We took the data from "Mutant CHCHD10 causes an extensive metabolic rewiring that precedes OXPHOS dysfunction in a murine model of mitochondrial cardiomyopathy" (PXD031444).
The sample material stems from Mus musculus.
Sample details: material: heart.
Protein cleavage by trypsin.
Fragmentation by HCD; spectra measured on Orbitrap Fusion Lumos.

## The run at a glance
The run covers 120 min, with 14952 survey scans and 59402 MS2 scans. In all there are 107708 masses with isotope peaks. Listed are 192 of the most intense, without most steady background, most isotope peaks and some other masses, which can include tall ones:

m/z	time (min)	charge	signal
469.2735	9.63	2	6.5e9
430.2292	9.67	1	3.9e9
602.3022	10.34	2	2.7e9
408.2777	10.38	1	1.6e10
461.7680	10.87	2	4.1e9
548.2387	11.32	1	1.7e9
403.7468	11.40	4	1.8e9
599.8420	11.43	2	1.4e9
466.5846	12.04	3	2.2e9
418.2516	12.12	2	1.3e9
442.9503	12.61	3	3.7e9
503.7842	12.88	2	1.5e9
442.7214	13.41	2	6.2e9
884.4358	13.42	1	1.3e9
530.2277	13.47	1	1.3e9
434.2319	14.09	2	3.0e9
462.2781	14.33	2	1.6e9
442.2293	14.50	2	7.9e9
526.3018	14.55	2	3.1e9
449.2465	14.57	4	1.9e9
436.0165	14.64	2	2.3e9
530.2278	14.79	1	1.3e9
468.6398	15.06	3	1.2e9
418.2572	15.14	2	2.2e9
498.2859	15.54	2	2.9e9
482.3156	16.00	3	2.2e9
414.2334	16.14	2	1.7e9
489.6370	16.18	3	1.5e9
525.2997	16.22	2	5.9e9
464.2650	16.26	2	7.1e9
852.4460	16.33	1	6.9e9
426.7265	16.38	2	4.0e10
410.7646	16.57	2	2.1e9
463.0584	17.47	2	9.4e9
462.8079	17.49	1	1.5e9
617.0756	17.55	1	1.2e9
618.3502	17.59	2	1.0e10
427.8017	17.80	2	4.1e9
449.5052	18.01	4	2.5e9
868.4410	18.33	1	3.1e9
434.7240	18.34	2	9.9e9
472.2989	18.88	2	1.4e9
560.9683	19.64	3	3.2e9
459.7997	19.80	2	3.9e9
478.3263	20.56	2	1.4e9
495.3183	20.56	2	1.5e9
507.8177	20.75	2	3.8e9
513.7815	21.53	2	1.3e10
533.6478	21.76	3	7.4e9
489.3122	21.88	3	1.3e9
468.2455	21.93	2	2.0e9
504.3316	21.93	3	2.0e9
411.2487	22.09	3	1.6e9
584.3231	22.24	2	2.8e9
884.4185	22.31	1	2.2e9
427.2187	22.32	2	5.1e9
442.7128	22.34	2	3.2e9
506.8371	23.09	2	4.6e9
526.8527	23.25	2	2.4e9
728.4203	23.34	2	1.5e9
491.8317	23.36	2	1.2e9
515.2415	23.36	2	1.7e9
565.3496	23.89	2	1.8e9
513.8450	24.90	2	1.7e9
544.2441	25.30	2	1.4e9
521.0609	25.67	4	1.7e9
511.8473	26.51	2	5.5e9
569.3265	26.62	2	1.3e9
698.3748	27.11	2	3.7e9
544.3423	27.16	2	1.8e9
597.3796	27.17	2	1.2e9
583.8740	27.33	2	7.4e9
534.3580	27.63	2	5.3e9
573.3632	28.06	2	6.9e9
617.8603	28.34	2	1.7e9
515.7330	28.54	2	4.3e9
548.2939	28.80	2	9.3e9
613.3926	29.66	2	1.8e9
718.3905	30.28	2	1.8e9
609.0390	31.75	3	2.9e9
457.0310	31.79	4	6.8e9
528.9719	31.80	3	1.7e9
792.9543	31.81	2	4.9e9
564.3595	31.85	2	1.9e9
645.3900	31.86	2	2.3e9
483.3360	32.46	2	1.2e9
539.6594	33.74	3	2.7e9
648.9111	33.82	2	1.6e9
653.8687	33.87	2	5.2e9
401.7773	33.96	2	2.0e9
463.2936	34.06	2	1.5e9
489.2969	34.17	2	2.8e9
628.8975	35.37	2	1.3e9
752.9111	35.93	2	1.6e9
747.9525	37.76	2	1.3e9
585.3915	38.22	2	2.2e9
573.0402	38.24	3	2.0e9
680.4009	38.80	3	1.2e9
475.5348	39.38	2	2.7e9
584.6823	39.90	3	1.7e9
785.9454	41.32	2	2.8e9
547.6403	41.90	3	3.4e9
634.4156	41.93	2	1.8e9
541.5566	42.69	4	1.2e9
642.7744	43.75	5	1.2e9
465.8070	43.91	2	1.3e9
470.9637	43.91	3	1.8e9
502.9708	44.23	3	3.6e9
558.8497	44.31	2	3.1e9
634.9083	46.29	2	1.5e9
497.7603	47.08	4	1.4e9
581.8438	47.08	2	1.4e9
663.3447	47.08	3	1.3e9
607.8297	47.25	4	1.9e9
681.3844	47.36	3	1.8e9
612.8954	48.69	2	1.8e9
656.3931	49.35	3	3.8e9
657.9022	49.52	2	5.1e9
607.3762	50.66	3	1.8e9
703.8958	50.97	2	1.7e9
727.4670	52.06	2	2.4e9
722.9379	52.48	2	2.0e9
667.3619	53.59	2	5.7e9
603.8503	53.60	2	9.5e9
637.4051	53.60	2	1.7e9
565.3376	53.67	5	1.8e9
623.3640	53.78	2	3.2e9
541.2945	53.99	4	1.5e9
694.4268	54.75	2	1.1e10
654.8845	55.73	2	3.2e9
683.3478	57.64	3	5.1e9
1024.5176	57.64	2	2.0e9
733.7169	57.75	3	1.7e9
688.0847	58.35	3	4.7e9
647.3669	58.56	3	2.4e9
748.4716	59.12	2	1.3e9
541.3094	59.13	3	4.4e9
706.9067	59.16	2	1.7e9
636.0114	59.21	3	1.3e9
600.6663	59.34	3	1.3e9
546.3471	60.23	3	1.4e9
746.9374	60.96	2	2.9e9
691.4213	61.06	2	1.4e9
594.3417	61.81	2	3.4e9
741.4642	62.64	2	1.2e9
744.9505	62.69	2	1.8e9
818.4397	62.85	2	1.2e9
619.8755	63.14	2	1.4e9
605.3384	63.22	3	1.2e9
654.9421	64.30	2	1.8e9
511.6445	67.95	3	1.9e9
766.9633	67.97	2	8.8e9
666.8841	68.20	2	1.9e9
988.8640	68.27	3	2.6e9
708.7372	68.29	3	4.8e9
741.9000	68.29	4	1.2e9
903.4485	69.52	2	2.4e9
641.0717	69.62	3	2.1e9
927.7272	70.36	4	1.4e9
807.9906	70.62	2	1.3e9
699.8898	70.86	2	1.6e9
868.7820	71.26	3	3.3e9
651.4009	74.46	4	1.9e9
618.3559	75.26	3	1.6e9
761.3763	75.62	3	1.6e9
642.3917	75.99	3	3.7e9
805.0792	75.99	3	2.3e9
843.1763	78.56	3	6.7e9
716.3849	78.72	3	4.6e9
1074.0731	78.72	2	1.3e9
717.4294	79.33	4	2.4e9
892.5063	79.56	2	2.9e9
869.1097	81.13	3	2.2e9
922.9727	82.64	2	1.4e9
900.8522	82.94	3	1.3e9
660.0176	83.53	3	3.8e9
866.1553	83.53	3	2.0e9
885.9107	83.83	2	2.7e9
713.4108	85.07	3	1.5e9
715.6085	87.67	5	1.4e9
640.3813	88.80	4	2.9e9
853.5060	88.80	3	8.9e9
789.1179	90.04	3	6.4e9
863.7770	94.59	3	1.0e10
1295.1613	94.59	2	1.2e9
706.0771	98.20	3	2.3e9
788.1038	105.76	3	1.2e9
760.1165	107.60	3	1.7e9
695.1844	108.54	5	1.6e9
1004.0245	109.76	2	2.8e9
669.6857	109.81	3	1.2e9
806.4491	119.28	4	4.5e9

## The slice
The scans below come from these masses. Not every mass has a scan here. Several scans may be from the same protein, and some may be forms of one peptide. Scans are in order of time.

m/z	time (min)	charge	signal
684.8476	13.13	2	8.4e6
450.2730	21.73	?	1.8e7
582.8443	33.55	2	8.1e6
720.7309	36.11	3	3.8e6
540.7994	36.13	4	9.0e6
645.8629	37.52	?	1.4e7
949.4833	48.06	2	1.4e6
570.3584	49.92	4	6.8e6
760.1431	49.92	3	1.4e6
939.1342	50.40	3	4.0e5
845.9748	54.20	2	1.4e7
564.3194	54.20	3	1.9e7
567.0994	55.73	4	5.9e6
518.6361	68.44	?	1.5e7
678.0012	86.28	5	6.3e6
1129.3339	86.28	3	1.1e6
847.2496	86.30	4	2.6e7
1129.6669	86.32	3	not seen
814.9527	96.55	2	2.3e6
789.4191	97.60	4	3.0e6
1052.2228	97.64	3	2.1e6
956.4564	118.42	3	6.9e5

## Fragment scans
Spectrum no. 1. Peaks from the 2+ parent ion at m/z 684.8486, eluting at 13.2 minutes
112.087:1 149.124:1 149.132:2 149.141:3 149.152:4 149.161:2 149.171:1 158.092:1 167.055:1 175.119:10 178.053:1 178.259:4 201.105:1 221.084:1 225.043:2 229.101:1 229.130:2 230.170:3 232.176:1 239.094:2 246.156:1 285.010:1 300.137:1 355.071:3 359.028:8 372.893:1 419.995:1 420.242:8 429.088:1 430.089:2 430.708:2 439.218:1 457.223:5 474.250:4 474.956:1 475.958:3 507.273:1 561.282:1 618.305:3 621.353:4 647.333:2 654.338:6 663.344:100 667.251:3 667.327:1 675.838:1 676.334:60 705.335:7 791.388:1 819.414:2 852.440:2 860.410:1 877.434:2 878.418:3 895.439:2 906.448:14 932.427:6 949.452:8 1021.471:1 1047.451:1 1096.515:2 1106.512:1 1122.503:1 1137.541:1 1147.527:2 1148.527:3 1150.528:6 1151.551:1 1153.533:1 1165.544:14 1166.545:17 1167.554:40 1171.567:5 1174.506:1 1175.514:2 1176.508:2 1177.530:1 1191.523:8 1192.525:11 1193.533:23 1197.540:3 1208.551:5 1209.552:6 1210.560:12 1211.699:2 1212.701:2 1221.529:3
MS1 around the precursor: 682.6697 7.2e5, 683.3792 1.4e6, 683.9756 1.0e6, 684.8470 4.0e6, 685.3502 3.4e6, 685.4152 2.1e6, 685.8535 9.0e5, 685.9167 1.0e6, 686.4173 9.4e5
Putative peptide: unidentified

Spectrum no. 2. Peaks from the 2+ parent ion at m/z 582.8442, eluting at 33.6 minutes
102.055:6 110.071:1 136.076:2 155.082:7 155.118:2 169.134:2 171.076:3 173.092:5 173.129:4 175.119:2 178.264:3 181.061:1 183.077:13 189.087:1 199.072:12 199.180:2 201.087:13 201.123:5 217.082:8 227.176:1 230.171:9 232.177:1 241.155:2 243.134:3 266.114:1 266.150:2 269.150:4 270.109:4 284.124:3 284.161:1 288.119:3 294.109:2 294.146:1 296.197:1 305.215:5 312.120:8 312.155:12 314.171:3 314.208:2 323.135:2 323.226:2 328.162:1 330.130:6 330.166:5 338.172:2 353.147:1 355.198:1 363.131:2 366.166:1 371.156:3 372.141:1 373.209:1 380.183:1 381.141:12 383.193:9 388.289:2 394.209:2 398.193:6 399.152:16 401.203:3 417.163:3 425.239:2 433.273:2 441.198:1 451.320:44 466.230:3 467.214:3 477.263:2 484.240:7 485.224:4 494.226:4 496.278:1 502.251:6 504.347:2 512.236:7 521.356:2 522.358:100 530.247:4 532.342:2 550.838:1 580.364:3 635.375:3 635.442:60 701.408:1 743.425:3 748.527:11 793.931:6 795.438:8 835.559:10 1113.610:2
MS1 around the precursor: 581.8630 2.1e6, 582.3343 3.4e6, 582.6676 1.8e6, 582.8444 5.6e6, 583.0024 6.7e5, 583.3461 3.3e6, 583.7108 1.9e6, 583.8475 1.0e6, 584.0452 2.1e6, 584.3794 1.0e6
Putative peptide: EAESLIAK[TMTpro] - 0.99
Source protein: T-complex protein 1 subunit beta (Cct2, P80314)
Assigned peaks: a_1+ 102.055, a_2+ 173.092, internal SL-CO 173.129, b_2-H2O+ 183.077, internal ES-CO 189.087, internal ES-H2O 199.072, internal LI-CO 199.180, b_2+ 201.087, internal SL 201.123, internal ES 217.082, internal LI 227.176, internal AES-H2O 270.109, internal AES 288.119, internal SLI-H2O 296.197, tag ion 305.215, b_3-H2O+ 312.120, internal ESL-H2O 312.155, internal SLI 314.208, b_3+ 330.130, internal ESL 330.166, b_4-H2O+ 399.152, internal AESL 401.203, b_4+ 417.163, y_1+ 451.320, a_5+ 502.251, y_2-H2O+ 504.347, b_5-H2O+ 512.236, y_2+ 522.358, b_5+ 530.247, y_3+ 635.442, y_4+ 748.527, y_5+ 835.559

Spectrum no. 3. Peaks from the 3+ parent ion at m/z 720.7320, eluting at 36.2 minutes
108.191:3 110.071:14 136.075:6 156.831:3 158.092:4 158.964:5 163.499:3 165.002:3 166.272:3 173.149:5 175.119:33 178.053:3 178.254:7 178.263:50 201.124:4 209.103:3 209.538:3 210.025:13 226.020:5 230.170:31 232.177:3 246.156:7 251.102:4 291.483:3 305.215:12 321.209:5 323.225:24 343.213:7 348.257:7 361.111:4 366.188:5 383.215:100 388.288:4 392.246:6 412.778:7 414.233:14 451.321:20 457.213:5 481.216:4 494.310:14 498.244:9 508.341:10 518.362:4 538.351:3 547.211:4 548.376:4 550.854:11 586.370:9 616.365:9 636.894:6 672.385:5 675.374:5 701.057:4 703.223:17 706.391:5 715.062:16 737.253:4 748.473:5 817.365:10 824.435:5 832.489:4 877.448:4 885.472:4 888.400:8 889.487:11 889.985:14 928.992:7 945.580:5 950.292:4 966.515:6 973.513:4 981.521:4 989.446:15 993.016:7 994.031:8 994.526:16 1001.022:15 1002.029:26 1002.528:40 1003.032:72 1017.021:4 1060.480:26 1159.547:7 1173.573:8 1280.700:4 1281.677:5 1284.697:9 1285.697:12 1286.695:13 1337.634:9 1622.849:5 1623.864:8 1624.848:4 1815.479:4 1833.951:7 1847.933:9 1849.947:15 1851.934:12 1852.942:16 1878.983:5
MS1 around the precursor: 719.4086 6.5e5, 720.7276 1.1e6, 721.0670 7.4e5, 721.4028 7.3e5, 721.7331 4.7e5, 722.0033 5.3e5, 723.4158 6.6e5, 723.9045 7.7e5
Putative peptide: [TMTpro]-SK[TMTpro]YLATASTMDHAR - 0.99
Source protein: Myelin basic protein (Mbp, P04370)
Assigned peaks: H immonium 110.071, Y immonium 136.075, y_1-NH3+ 158.092, y_1+ 175.119, y_2+ 246.156, tag ion 305.215, y_3-NH3+ 366.188, y_3+ 383.215, b_1+ 392.246, b_2++ 412.778, y_4-NH3+ 481.216, b_3++ 494.310, y_4+ 498.244, b_4++ 550.854, b_5++ 586.370, b_6++ 636.894, y_7+ 817.365, y_8+ 888.400, b_11++ 889.487, b_11++ isotope 889.985, y_9+ 989.446, y_10+ 1060.480, y_11+ 1173.573

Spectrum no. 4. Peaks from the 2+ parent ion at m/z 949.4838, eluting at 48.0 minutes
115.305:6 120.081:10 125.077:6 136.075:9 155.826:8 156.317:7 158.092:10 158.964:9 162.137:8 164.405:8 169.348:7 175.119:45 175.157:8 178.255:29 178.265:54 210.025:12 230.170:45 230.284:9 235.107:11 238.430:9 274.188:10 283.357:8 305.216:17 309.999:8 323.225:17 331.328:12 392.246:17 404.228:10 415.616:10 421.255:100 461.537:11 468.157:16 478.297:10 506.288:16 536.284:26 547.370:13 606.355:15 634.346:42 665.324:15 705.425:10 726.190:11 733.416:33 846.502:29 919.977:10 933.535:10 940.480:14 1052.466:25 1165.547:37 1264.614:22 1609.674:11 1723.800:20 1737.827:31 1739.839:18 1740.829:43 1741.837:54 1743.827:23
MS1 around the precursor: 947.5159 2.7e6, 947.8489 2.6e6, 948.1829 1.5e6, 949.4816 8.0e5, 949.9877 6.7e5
Putative peptide: [TMTpro]-SNQVLSGNEEDFVR - 0.99
Source protein: Interleukin-6 receptor subunit beta (Il6st, Q00560)
Assigned peaks: F immonium 120.081, y_1-NH3+ 158.092, y_1+ 175.119, y_2+ 274.188, tag ion 305.216, b_1+ 392.246, y_3-NH3+ 404.228, y_3+ 421.255, a_2+ 478.297, b_2+ 506.288, y_4+ 536.284, a_3+ 606.355, b_3+ 634.346, y_5+ 665.324, a_4+ 705.425, b_4+ 733.416, b_5+ 846.502, b_6+ 933.535, precursor-H2O++ 940.480, y_9+ 1052.466, y_10+ 1165.547, y_11+ 1264.614

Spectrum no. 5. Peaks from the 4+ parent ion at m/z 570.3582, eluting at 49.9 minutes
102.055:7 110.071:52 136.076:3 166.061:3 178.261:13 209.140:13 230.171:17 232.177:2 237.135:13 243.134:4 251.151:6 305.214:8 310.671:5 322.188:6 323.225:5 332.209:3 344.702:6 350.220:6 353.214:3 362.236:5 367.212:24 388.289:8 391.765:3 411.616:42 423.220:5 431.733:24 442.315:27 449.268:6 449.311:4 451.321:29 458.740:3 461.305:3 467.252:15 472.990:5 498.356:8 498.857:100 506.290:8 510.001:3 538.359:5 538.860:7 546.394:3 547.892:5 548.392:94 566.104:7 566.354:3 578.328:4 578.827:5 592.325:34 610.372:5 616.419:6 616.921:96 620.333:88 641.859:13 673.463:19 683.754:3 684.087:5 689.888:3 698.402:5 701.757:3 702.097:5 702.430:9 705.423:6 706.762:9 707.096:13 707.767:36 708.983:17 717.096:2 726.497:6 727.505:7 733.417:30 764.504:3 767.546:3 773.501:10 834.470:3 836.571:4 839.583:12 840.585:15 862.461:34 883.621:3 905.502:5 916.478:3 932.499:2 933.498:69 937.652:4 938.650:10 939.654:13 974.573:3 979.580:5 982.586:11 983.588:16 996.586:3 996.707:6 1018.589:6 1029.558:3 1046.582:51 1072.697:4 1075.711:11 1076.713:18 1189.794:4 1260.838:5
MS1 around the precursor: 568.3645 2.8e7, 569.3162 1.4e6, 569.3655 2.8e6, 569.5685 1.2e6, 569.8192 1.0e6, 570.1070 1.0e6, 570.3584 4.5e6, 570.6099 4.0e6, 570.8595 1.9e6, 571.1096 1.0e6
Putative peptide: [TMTpro]-GSGNLEAIHVIK[TMTpro]K[TMTpro] - 0.99
Source protein: T-complex protein 1 subunit beta (Cct2, P80314)
Assigned peaks: E immonium 102.055, H immonium 110.071, internal HV-CO 209.140, internal HV 237.135, internal LE 243.134, internal IH 251.151, tag ion 305.214, internal AIH 322.188, internal IHV 350.220, b_1+ 362.236, y_5+++ 411.616, y_2++ 442.315, b_2+ 449.268, y_6+++ 449.311, y_1+ 451.321, y_7+++ 472.990, y_3++ 498.857, b_3+ 506.290, internal IK[TMTpro] 546.394, y_4++ 548.392, precursor-NH3++++ 566.104, precursor-NH3++++ isotope 566.354, b_9++ 592.325, y_5++ 616.921, b_4+ 620.333, b_10++ 641.859, y_6++ 673.463, b_11-NH3++ 689.888, b_11++ 698.402, a_5+ 705.423, y_7++ 708.983, b_5+ 733.417, y_8-H2O++ 764.504, y_8++ 773.501, a_6+ 834.470, b_6+ 862.461, y_2+ 883.621, a_7+ 905.502, b_7-NH3+ 916.478, b_7+ 933.498, y_3+ 996.707, a_8+ 1018.589, b_8-NH3+ 1029.558, b_8+ 1046.582

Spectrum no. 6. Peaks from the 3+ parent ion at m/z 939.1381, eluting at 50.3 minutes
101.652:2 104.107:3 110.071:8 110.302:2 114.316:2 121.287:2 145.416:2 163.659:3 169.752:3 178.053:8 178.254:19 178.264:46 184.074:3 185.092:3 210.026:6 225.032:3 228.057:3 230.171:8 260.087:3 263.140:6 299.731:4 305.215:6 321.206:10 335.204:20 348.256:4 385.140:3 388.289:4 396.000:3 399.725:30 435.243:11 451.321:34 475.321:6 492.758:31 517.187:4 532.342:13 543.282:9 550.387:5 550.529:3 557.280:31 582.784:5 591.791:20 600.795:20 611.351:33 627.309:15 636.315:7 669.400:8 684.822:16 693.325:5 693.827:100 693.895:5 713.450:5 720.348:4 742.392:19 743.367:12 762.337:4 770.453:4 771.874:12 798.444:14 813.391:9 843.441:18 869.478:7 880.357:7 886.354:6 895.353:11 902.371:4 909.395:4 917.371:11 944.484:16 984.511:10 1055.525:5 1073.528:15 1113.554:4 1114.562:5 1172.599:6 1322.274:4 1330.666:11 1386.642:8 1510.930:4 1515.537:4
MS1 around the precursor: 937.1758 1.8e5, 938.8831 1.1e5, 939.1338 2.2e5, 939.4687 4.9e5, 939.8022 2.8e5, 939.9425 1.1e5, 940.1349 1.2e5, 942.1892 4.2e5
Putative peptide: [TMTpro]-GLGHEADESADVGTVETTMC[Carbamidomethyl]K[TMTpro] - 0.90
Source protein: Interferon gamma inducible protein 47 (Ifi47, Q99M59)
Assigned peaks: H immonium 110.071, tag ion 305.215, b_4++ 335.204, b_5++ 399.725, b_6++ 435.243, y_1+ 451.321, b_2+ 475.321, b_7++ 492.758, b_3+ 532.342, b_8++ 557.280, b_9-H2O++ 591.791, b_9++ 600.795, y_2+ 611.351, b_10-H2O++ 627.309, b_10++ 636.315, b_4+ 669.400, b_11-H2O++ 684.822, b_11++ 693.827, y_3+ 742.392, b_12++ 743.367, a_5+ 770.453, b_13++ 771.874, b_5+ 798.444, b_14-H2O++ 813.391, y_4+ 843.441, b_6+ 869.478, y_5+ 944.484, b_7+ 984.511, y_6-H2O+ 1055.525, y_6+ 1073.528, b_8+ 1113.554, b_8+ isotope 1114.562, y_7+ 1172.599, y_9+ 1330.666, b_11+ 1386.642

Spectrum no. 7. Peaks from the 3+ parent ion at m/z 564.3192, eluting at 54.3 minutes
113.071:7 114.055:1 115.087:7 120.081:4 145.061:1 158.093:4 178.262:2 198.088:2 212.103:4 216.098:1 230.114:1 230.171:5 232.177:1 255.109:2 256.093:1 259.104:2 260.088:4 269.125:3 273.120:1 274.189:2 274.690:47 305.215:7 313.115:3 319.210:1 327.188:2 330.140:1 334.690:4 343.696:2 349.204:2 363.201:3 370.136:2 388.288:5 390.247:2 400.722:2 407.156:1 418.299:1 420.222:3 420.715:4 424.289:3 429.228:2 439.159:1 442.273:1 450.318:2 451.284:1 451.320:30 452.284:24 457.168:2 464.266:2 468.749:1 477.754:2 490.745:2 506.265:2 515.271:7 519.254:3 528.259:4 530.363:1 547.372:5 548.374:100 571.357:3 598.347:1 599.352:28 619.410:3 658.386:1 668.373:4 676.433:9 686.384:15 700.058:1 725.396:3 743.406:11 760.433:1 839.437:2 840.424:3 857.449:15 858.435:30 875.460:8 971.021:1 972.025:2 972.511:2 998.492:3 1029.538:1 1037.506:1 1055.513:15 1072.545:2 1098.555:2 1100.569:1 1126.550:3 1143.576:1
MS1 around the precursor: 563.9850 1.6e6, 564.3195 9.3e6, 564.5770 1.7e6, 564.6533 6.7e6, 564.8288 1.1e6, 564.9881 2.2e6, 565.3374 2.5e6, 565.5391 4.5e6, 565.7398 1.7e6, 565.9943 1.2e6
Putative peptide: [TMTpro]-FFSGDR[Deamidated]GAPK[TMTpro] - 0.90
Source protein: Myelin basic protein (Mbp, P04370)
Assigned peaks: F immonium 120.081, internal SG 145.061, internal SGD 260.088, internal DR[Deamidated] 273.120, y_2++ 274.690, tag ion 305.215, internal GDR[Deamidated] 330.140, internal FSGD 407.156, a_1+ 424.289, y_1+ 451.320, b_1+ 452.284, b_7-NH3++ 528.259, y_2-H2O+ 530.363, y_2+ 548.374, a_2+ 571.357, b_2+ 599.352, y_3+ 619.410, a_3+ 658.386, b_3-H2O+ 668.373, y_4+ 676.433, b_3+ 686.384, b_4-H2O+ 725.396, b_4+ 743.406, b_5-H2O+ 840.424, b_5+ 858.435, b_6-NH3+ 998.492, b_7-NH3+ 1055.513, b_7+ 1072.545, b_8-NH3+ 1126.550, b_8+ 1143.576

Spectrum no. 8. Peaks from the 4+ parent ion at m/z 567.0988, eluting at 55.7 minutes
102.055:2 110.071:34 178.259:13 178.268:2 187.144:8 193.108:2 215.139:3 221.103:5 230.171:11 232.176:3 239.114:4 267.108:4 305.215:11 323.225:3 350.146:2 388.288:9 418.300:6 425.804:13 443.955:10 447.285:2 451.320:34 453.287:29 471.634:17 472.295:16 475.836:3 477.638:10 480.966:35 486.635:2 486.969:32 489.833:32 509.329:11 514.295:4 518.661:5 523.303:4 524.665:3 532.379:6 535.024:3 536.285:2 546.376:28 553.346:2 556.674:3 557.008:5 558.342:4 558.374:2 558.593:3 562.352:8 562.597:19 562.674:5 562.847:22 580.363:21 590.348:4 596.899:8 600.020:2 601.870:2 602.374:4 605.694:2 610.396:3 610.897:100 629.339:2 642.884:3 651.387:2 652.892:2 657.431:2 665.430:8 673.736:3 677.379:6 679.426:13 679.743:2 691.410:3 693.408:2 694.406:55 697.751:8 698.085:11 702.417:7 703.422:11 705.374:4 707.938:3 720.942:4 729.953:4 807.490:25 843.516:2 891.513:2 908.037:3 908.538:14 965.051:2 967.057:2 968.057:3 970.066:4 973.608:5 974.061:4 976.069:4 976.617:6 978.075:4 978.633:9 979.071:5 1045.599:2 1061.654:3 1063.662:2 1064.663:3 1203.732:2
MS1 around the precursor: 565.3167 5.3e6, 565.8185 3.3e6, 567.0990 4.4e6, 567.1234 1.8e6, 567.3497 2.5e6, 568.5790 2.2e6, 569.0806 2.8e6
Putative peptide: [TMTpro]-LK[TMTpro]QIEHTLNEK[TMTpro] - 0.99
Source protein: cAMP-dependent protein kinase catalytic subunit alpha (Prkaca, P05132) (or a close relative)
Assigned peaks: E immonium 102.055, H immonium 110.071, internal TL-CO 187.144, internal TL 215.139, internal HT-H2O 221.103, internal HT 239.114, internal EH 267.108, tag ion 305.215, b_1+ 418.300, b_2++ 425.804, y_1+ 451.320, b_6+++ 453.287, b_7+++ 486.969, b_3++ 489.833, y_6-H2O++ 514.295, y_6++ 523.303, b_8+++ 524.665, b_4++ 546.376, y_2-H2O+ 562.352, precursor-H2O++++ 562.597, b_9+++ 562.674, precursor-NH3++++ 562.847, y_2+ 580.363, b_10+++ 605.694, b_5++ 610.897, y_3-NH3+ 677.379, b_6++ 679.426, y_3+ 694.406, b_7-H2O++ 720.942, b_7++ 729.953, y_4+ 807.490, b_9++ 843.516, y_5-NH3+ 891.513, b_10++ 908.037, y_5+ 908.538, y_6+ 1045.599

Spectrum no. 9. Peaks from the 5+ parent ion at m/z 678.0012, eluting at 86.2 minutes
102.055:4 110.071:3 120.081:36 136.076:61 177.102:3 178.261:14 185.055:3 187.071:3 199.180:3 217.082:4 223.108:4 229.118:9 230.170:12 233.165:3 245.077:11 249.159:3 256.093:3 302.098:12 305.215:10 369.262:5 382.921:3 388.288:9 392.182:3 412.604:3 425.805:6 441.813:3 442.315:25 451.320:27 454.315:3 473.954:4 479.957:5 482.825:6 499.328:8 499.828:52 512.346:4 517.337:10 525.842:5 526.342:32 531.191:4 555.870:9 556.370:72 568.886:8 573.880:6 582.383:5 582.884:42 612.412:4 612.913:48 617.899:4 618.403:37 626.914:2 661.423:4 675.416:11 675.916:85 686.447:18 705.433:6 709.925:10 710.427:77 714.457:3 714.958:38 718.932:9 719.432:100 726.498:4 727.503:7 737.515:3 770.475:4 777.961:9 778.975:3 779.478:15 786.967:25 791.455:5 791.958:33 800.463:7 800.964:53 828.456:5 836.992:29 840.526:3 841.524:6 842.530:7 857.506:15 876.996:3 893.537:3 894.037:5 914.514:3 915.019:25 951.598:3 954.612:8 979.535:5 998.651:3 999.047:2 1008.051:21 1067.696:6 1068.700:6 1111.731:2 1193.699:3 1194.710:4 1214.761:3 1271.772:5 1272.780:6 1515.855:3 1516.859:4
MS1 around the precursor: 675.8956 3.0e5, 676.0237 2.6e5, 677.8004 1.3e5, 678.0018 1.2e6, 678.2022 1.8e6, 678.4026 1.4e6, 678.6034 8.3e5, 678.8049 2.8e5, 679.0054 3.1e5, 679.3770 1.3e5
Putative peptide: [TMTpro]-K[TMTpro]LGGSLADSYLDEGFLLDK[TMTpro]K[TMTpro] - 0.99
Source protein: T-complex protein 1 subunit beta (Cct2, P80314)
Assigned peaks: E immonium 102.055, F immonium 120.081, Y immonium 136.076, internal AD 187.071, internal DE-CO 217.082, internal LD 229.118, internal DE 245.077, internal DEG 302.098, tag ion 305.215, b_1++ 369.262, internal YLD 392.182, b_2++ 425.805, y_2++ 442.315, y_1+ 451.320, b_3++ 454.315, b_4++ 482.825, y_3++ 499.828, b_5-H2O++ 517.337, b_5++ 526.342, y_4++ 556.370, b_6-H2O++ 573.880, b_6++ 582.884, y_5++ 612.913, b_7++ 618.403, internal LDK[TMTpro] 661.423, b_8++ 675.916, y_6++ 686.447, b_9-H2O++ 710.427, y_7++ 714.958, b_9++ 719.432, b_1+ 737.515, y_8-H2O++ 770.475, y_8++ 779.478, b_10-H2O++ 791.958, b_10++ 800.964, y_9++ 836.992, b_11++ 857.506, y_10++ 893.537, y_10++ isotope 894.037, b_12++ 915.019, b_13++ 979.535, y_3+ 998.651, b_14-H2O++ 999.047, b_14++ 1008.051, y_4+ 1111.731

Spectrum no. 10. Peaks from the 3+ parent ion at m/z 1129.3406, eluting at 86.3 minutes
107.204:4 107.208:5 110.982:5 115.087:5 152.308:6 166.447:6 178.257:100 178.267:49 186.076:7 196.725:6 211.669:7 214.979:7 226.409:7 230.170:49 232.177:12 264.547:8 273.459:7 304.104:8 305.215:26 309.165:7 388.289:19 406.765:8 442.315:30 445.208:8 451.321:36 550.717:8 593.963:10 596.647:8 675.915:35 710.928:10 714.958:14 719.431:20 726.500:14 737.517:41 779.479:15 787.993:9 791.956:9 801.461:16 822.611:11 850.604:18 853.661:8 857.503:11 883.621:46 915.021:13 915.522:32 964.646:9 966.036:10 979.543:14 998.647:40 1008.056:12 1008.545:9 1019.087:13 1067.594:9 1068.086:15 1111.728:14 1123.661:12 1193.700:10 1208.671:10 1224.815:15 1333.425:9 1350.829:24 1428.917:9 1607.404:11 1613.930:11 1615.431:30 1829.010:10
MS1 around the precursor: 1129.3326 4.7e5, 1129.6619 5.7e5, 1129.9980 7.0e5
The same neutral mass as scan 9, at another charge and at about the same time. The peaks in common include scan 9's b_13++, b_14++, y_1+, y_2++, y_3+, y_4+, y_7++ and y_8++.
Putative peptide: [TMTpro]-K[TMTpro]LGGSLADSYLDEGFLLDK[TMTpro]K[TMTpro] - 0.90
Source protein: T-complex protein 1 subunit beta (Cct2, P80314)
Assigned peaks: tag ion 305.215, y_2++ 442.315, y_1+ 451.321, b_8++ 675.915, b_9-NH3++ 710.928, y_7++ 714.958, b_9++ 719.431, b_1+ 737.517, y_8++ 779.479, b_10-H2O++ 791.956, a_2+ 822.611, b_2+ 850.604, b_11++ 857.503, y_2+ 883.621, b_12++ 915.021, b_4+ 964.646, b_13++ 979.543, y_3+ 998.647, b_14++ 1008.056, y_13-NH3++ 1067.594, y_4+ 1111.728, precursor-NH3+++ 1123.661, y_5+ 1224.815, b_8+ 1350.829, y_7+ 1428.917, b_12+ 1829.010

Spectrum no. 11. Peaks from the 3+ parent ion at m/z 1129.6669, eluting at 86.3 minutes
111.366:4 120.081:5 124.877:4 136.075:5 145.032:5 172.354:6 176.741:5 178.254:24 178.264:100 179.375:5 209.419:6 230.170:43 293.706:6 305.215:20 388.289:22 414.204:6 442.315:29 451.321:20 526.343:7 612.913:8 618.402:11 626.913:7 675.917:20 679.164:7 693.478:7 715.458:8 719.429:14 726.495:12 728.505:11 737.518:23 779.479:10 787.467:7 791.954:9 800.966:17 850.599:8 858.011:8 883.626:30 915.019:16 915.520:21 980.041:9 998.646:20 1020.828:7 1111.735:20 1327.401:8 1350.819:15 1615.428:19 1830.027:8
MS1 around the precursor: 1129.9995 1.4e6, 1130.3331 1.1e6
Putative peptide: [TMTpro]-K[TMTpro]LGGSLADSYLDEGFLLDK[TMTpro]K[TMTpro] at M+1 - 0.99
Source protein: T-complex protein 1 subunit beta (Cct2, P80314)
Assigned peaks: F immonium 120.081, Y immonium 136.075, tag ion 305.215, y_2++ 442.315, y_1+ 451.321, b_5++ 526.343, y_5++ 612.913, b_7++ 618.402, b_8++ 675.917, b_9++ 719.429, b_1+ 737.518, y_8++ 779.479, b_10-H2O++ 791.954, b_10++ 800.966, b_2+ 850.599, y_2+ 883.626, b_12++ 915.019, b_12++ isotope 915.520, y_3+ 998.646, y_4+ 1111.735, b_8+ 1350.819

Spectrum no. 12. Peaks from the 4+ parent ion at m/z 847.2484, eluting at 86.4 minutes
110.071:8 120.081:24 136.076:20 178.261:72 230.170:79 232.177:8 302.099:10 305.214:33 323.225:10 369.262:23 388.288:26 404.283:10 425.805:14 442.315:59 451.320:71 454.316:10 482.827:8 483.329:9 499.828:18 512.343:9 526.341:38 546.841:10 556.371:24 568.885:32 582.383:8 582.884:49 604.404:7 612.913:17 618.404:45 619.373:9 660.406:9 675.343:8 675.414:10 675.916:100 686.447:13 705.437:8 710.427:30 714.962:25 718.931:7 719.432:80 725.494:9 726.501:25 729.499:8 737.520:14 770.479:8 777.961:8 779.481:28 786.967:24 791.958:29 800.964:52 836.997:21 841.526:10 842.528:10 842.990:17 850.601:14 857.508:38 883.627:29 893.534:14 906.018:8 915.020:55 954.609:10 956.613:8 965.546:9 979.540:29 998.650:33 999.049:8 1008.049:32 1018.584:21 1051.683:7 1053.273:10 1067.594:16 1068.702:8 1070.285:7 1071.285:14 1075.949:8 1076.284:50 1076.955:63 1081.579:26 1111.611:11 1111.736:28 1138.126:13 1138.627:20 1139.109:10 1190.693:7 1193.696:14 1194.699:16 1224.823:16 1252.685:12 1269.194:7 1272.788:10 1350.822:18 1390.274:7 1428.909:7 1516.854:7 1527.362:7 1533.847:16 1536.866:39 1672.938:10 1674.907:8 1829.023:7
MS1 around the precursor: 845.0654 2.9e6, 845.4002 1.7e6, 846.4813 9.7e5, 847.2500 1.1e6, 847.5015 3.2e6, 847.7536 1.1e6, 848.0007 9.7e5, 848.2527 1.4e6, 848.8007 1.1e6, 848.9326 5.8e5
The same neutral mass as scan 9, at another charge and at about the same time. Shared peaks include that scan's y_4+, y_4++, y_5++, y_6++, y_7++, y_8++, y_9++ and y_10++.
Putative peptide: [TMTpro]-K[TMTpro]LGGSLADSYLDEGFLLDK[TMTpro]K[TMTpro] - 0.99
Source protein: T-complex protein 1 subunit beta (Cct2, P80314)
Assigned peaks: F immonium 120.081, Y immonium 136.076, internal DEG 302.099, tag ion 305.214, b_1++ 369.262, b_2++ 425.805, y_2++ 442.315, y_1+ 451.320, b_3++ 454.316, b_4++ 482.827, b_4++ isotope 483.329, y_3++ 499.828, b_5++ 526.341, y_4++ 556.371, b_6++ 582.884, y_5-NH3++ 604.404, y_5++ 612.913, b_7++ 618.404, b_8++ 675.916, y_6++ 686.447, b_9-H2O++ 710.427, y_7++ 714.962, b_9++ 719.432, b_1+ 737.520, y_8-H2O++ 770.479, y_8++ 779.481, b_10-H2O++ 791.958, b_10++ 800.964, y_9++ 836.997, precursor-NH3++++ 842.990, b_2+ 850.601, b_11++ 857.508, y_2+ 883.627, y_10++ 893.534, b_12-H2O++ 906.018, b_12++ 915.020, b_13++ 979.540, y_3+ 998.650, b_14-H2O++ 999.049, b_14++ 1008.049, y_12++ 1018.584, b_5+ 1051.683, b_15++ 1081.579, y_14++ 1111.611, y_4+ 1111.736, b_16++ 1138.126, b_16++ isotope 1138.627, y_5+ 1224.823, b_8+ 1350.822, y_7+ 1428.909, b_12+ 1829.023

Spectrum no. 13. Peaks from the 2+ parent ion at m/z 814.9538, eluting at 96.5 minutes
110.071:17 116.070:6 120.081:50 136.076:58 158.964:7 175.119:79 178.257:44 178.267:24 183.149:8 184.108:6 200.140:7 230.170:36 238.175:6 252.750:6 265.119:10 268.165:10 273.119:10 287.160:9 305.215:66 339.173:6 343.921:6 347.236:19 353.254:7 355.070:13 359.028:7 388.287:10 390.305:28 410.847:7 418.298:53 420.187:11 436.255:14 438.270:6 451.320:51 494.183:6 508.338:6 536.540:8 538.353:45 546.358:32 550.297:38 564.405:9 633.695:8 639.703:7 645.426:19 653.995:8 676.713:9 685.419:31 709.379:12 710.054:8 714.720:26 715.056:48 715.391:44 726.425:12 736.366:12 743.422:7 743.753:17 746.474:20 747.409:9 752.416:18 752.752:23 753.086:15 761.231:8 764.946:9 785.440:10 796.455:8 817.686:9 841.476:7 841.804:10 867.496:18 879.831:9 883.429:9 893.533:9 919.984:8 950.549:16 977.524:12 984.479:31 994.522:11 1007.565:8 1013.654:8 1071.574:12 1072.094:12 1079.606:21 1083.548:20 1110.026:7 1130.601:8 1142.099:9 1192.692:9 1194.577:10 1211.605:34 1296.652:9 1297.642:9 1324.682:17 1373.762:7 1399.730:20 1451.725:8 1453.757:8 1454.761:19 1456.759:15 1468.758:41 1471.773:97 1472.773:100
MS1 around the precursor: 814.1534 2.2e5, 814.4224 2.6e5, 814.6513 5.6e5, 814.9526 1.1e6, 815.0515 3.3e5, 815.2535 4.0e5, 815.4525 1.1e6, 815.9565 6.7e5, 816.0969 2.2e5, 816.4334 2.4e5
Putative peptide: [TMTpro]-IQVTFGELFDR - 0.99
Source protein: Actin-binding Rho-activating protein (Abra, Q8BUZ1)
Assigned peaks: F immonium 120.081, y_1+ 175.119, y_2-NH3+ 273.119, tag ion 305.215, a_1+ 390.305, b_1+ 418.298, y_3-NH3+ 420.187, b_2+ 546.358, y_4+ 550.297, b_3+ 645.426, y_6+ 736.366, b_4+ 746.474, y_7+ 883.429, y_8+ 984.479, b_7+ 1079.606, y_9+ 1083.548, b_8+ 1192.692, y_10-NH3+ 1194.577, y_10+ 1211.605

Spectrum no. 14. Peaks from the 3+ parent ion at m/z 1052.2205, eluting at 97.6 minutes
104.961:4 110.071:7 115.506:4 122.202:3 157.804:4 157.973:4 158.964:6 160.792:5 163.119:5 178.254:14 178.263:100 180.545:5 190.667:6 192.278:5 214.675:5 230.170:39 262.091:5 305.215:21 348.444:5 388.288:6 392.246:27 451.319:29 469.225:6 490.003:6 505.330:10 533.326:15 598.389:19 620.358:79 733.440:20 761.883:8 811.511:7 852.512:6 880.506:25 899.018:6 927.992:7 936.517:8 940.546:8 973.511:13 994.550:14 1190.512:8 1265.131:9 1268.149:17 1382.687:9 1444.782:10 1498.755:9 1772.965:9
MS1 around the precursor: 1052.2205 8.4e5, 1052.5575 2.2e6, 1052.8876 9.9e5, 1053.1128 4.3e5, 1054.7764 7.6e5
Putative peptide: [TMTpro]-SLDLFNC[Carbamidomethyl]EVTNLNAYRENVFK[TMTpro] - 0.99
Source protein: Acidic leucine-rich nuclear phosphoprotein 32 family member A (Anp32a, O35381)
Assigned peaks: tag ion 305.215, b_1+ 392.246, y_1+ 451.319, b_2+ 505.330, y_2+ 598.389, b_3+ 620.358, b_4+ 733.440, a_5+ 852.512, b_5+ 880.506, y_13++ 936.517, y_5+ 940.546, b_6+ 994.550, y_18++ 1268.149, b_9+ 1382.687, y_9+ 1444.782, y_12+ 1772.965

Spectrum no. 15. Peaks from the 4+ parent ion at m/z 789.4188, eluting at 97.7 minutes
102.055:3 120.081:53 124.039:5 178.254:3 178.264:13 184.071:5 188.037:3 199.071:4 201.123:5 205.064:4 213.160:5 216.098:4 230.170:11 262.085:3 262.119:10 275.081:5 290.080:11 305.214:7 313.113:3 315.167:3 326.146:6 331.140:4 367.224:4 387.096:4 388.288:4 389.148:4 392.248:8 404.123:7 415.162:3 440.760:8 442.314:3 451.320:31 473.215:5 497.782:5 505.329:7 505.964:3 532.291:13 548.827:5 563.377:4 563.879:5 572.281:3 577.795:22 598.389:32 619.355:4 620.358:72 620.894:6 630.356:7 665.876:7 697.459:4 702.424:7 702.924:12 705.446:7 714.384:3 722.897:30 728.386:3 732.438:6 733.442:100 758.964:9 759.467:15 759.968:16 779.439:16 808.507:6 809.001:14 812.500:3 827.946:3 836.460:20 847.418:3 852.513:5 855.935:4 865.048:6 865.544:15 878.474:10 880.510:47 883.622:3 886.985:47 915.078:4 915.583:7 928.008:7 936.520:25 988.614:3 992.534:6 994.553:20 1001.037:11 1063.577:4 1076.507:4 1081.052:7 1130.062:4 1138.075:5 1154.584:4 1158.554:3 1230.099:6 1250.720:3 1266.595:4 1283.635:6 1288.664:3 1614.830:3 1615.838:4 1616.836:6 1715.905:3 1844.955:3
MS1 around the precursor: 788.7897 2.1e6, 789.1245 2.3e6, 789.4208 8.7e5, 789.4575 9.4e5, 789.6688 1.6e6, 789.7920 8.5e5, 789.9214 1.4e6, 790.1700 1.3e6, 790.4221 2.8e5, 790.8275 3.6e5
The same neutral mass as scan 14, in a different charge state and at about the same time. The peaks in common include scan 14's b_2+, b_3+, b_4+, b_5+, b_6+, y_1+, y_2+ and y_13++.
Putative peptide: [TMTpro]-SLDLFNC[Carbamidomethyl]EVTNLNAYRENVFK[TMTpro] - 0.99
Source protein: Acidic leucine-rich nuclear phosphoprotein 32 family member A (Anp32a, O35381)
Assigned peaks: E immonium 102.055, F immonium 120.081, internal VT 201.123, internal TN 216.098, internal C[Carbamidomethyl]E-CO 262.085, internal FN 262.119, internal NC[Carbamidomethyl] 275.081, internal C[Carbamidomethyl]E 290.080, tag ion 305.214, internal VTN 315.167, internal C[Carbamidomethyl]EV 389.148, b_1+ 392.248, internal NC[Carbamidomethyl]E 404.123, y_1+ 451.320, b_2+ 505.329, y_6++ 548.827, y_2+ 598.389, b_3+ 620.358, y_7++ 630.356, y_8++ 665.876, y_3+ 697.459, a_4+ 705.446, y_9-NH3++ 714.384, y_9++ 722.897, b_4+ 733.442, y_10++ 779.439, y_11-NH3++ 827.946, y_11++ 836.460, a_5+ 852.513, y_12-NH3++ 878.474, b_5+ 880.510, y_12++ 886.985, y_13-NH3++ 928.008, y_13++ 936.520, y_14-NH3++ 992.534, b_6+ 994.553, y_14++ 1001.037, y_15++ 1081.052, y_16++ 1138.075, b_7+ 1154.584, b_8-NH3+ 1266.595, b_8+ 1283.635

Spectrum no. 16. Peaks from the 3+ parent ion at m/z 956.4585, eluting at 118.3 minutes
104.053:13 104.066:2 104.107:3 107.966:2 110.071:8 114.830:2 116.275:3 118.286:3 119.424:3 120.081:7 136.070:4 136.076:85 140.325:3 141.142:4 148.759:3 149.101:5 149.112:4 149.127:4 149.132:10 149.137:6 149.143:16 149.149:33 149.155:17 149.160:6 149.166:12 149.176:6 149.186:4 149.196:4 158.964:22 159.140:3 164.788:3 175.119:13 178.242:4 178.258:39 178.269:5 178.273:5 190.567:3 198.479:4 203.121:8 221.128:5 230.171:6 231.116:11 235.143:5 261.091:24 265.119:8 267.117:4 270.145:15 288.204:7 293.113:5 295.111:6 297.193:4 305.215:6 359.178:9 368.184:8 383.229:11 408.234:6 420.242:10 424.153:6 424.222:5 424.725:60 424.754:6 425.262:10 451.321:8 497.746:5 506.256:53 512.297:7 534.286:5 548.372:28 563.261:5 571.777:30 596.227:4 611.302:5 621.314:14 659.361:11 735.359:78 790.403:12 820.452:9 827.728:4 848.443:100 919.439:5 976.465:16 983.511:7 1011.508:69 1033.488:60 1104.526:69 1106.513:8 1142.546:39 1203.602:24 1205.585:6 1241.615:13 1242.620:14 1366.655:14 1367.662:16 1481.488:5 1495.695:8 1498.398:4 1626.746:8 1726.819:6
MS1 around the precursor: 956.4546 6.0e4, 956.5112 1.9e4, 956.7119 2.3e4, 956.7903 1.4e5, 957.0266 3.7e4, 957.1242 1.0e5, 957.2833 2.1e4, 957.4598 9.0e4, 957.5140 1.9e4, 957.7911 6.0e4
Putative peptide: [TMTpro]-DNSNLYMVMEYVAGGEMFSHLR - 0.99
Source protein: cAMP-dependent protein kinase catalytic subunit alpha (Prkaca, P05132)
Assigned peaks: M immonium 104.053, H immonium 110.071, F immonium 120.081, Y immonium 136.076, y_1+ 175.119, internal MV-CO 203.121, internal MV 231.116, internal ME 261.091, internal EY-CO 265.119, internal YM-CO 267.117, y_2+ 288.204, internal EY 293.113, internal YM 295.111, tag ion 305.215, y_3-NH3+ 408.234, b_1+ 420.242, internal MEY 424.153, y_3+ 425.262, y_4+ 512.297, b_2+ 534.286, b_3+ 621.314, y_5+ 659.361, b_4+ 735.359, y_6+ 790.403, a_5+ 820.452, b_5+ 848.443, y_7+ 919.439, y_8+ 976.465, a_6+ 983.511, b_6+ 1011.508, y_9+ 1033.488, y_10+ 1104.526, b_7+ 1142.546, y_11+ 1203.602, b_8+ 1241.615, b_8+ isotope 1242.620, y_12+ 1366.655, y_12+ isotope 1367.662, y_13+ 1495.695, y_14+ 1626.746

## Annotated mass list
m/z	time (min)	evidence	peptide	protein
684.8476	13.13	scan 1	unassigned	-
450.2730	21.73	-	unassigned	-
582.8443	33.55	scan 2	EAESLIAK[TMTpro]	Cct2
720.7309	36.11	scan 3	[TMTpro]-SK[TMTpro]YLATASTMDHAR	Mbp
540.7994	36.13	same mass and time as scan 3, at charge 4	[TMTpro]-SK[TMTpro]YLATASTMDHAR	Mbp
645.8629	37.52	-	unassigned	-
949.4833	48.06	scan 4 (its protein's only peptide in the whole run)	[TMTpro]-SNQVLSGNEEDFVR	Il6st (rests on one peptide)
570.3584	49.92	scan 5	[TMTpro]-GSGNLEAIHVIK[TMTpro]K[TMTpro]	Cct2
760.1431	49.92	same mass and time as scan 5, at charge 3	[TMTpro]-GSGNLEAIHVIK[TMTpro]K[TMTpro]	Cct2
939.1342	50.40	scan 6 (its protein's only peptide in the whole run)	[TMTpro]-GLGHEADESADVGTVETTMC[Carbamidomethyl]K[TMTpro]	Ifi47 (rests on one peptide)
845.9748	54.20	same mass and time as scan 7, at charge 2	[TMTpro]-FFSGDR[Deamidated]GAPK[TMTpro]	Mbp
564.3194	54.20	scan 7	[TMTpro]-FFSGDR[Deamidated]GAPK[TMTpro]	Mbp
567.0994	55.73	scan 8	[TMTpro]-LK[TMTpro]QIEHTLNEK[TMTpro]	Prkaca (or a close relative)
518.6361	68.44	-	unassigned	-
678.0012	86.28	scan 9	[TMTpro]-K[TMTpro]LGGSLADSYLDEGFLLDK[TMTpro]K[TMTpro]	Cct2
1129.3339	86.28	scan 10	[TMTpro]-K[TMTpro]LGGSLADSYLDEGFLLDK[TMTpro]K[TMTpro]	Cct2
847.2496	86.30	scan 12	[TMTpro]-K[TMTpro]LGGSLADSYLDEGFLLDK[TMTpro]K[TMTpro]	Cct2
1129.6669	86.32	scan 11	[TMTpro]-K[TMTpro]LGGSLADSYLDEGFLLDK[TMTpro]K[TMTpro] at M+1	Cct2
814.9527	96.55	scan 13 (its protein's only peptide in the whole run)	[TMTpro]-IQVTFGELFDR	Abra (rests on one peptide)
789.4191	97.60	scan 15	[TMTpro]-SLDLFNC[Carbamidomethyl]EVTNLNAYRENVFK[TMTpro]	Anp32a
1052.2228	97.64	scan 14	[TMTpro]-SLDLFNC[Carbamidomethyl]EVTNLNAYRENVFK[TMTpro]	Anp32a
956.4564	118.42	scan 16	[TMTpro]-DNSNLYMVMEYVAGGEMFSHLR	Prkaca

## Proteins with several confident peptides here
- Scans 2, 5, 9, 10, 11 and 12: 3 peptides of T-complex protein 1 subunit beta (Cct2, P80314). These scans cover residues 112-119 and 192-223 of its 535 residues.
- Scans 3 and 7: 2 peptides of Myelin basic protein (Mbp, P04370). These scans cover residues 144-157 and 176-185 of its 250 residues.
- Scans 8 and 16: 2 peptides of cAMP-dependent protein kinase catalytic subunit alpha (Prkaca, P05132). These scans cover residues 83-93 and 113-134 of its 351 residues. 1 of the peptides could also come from a close relative.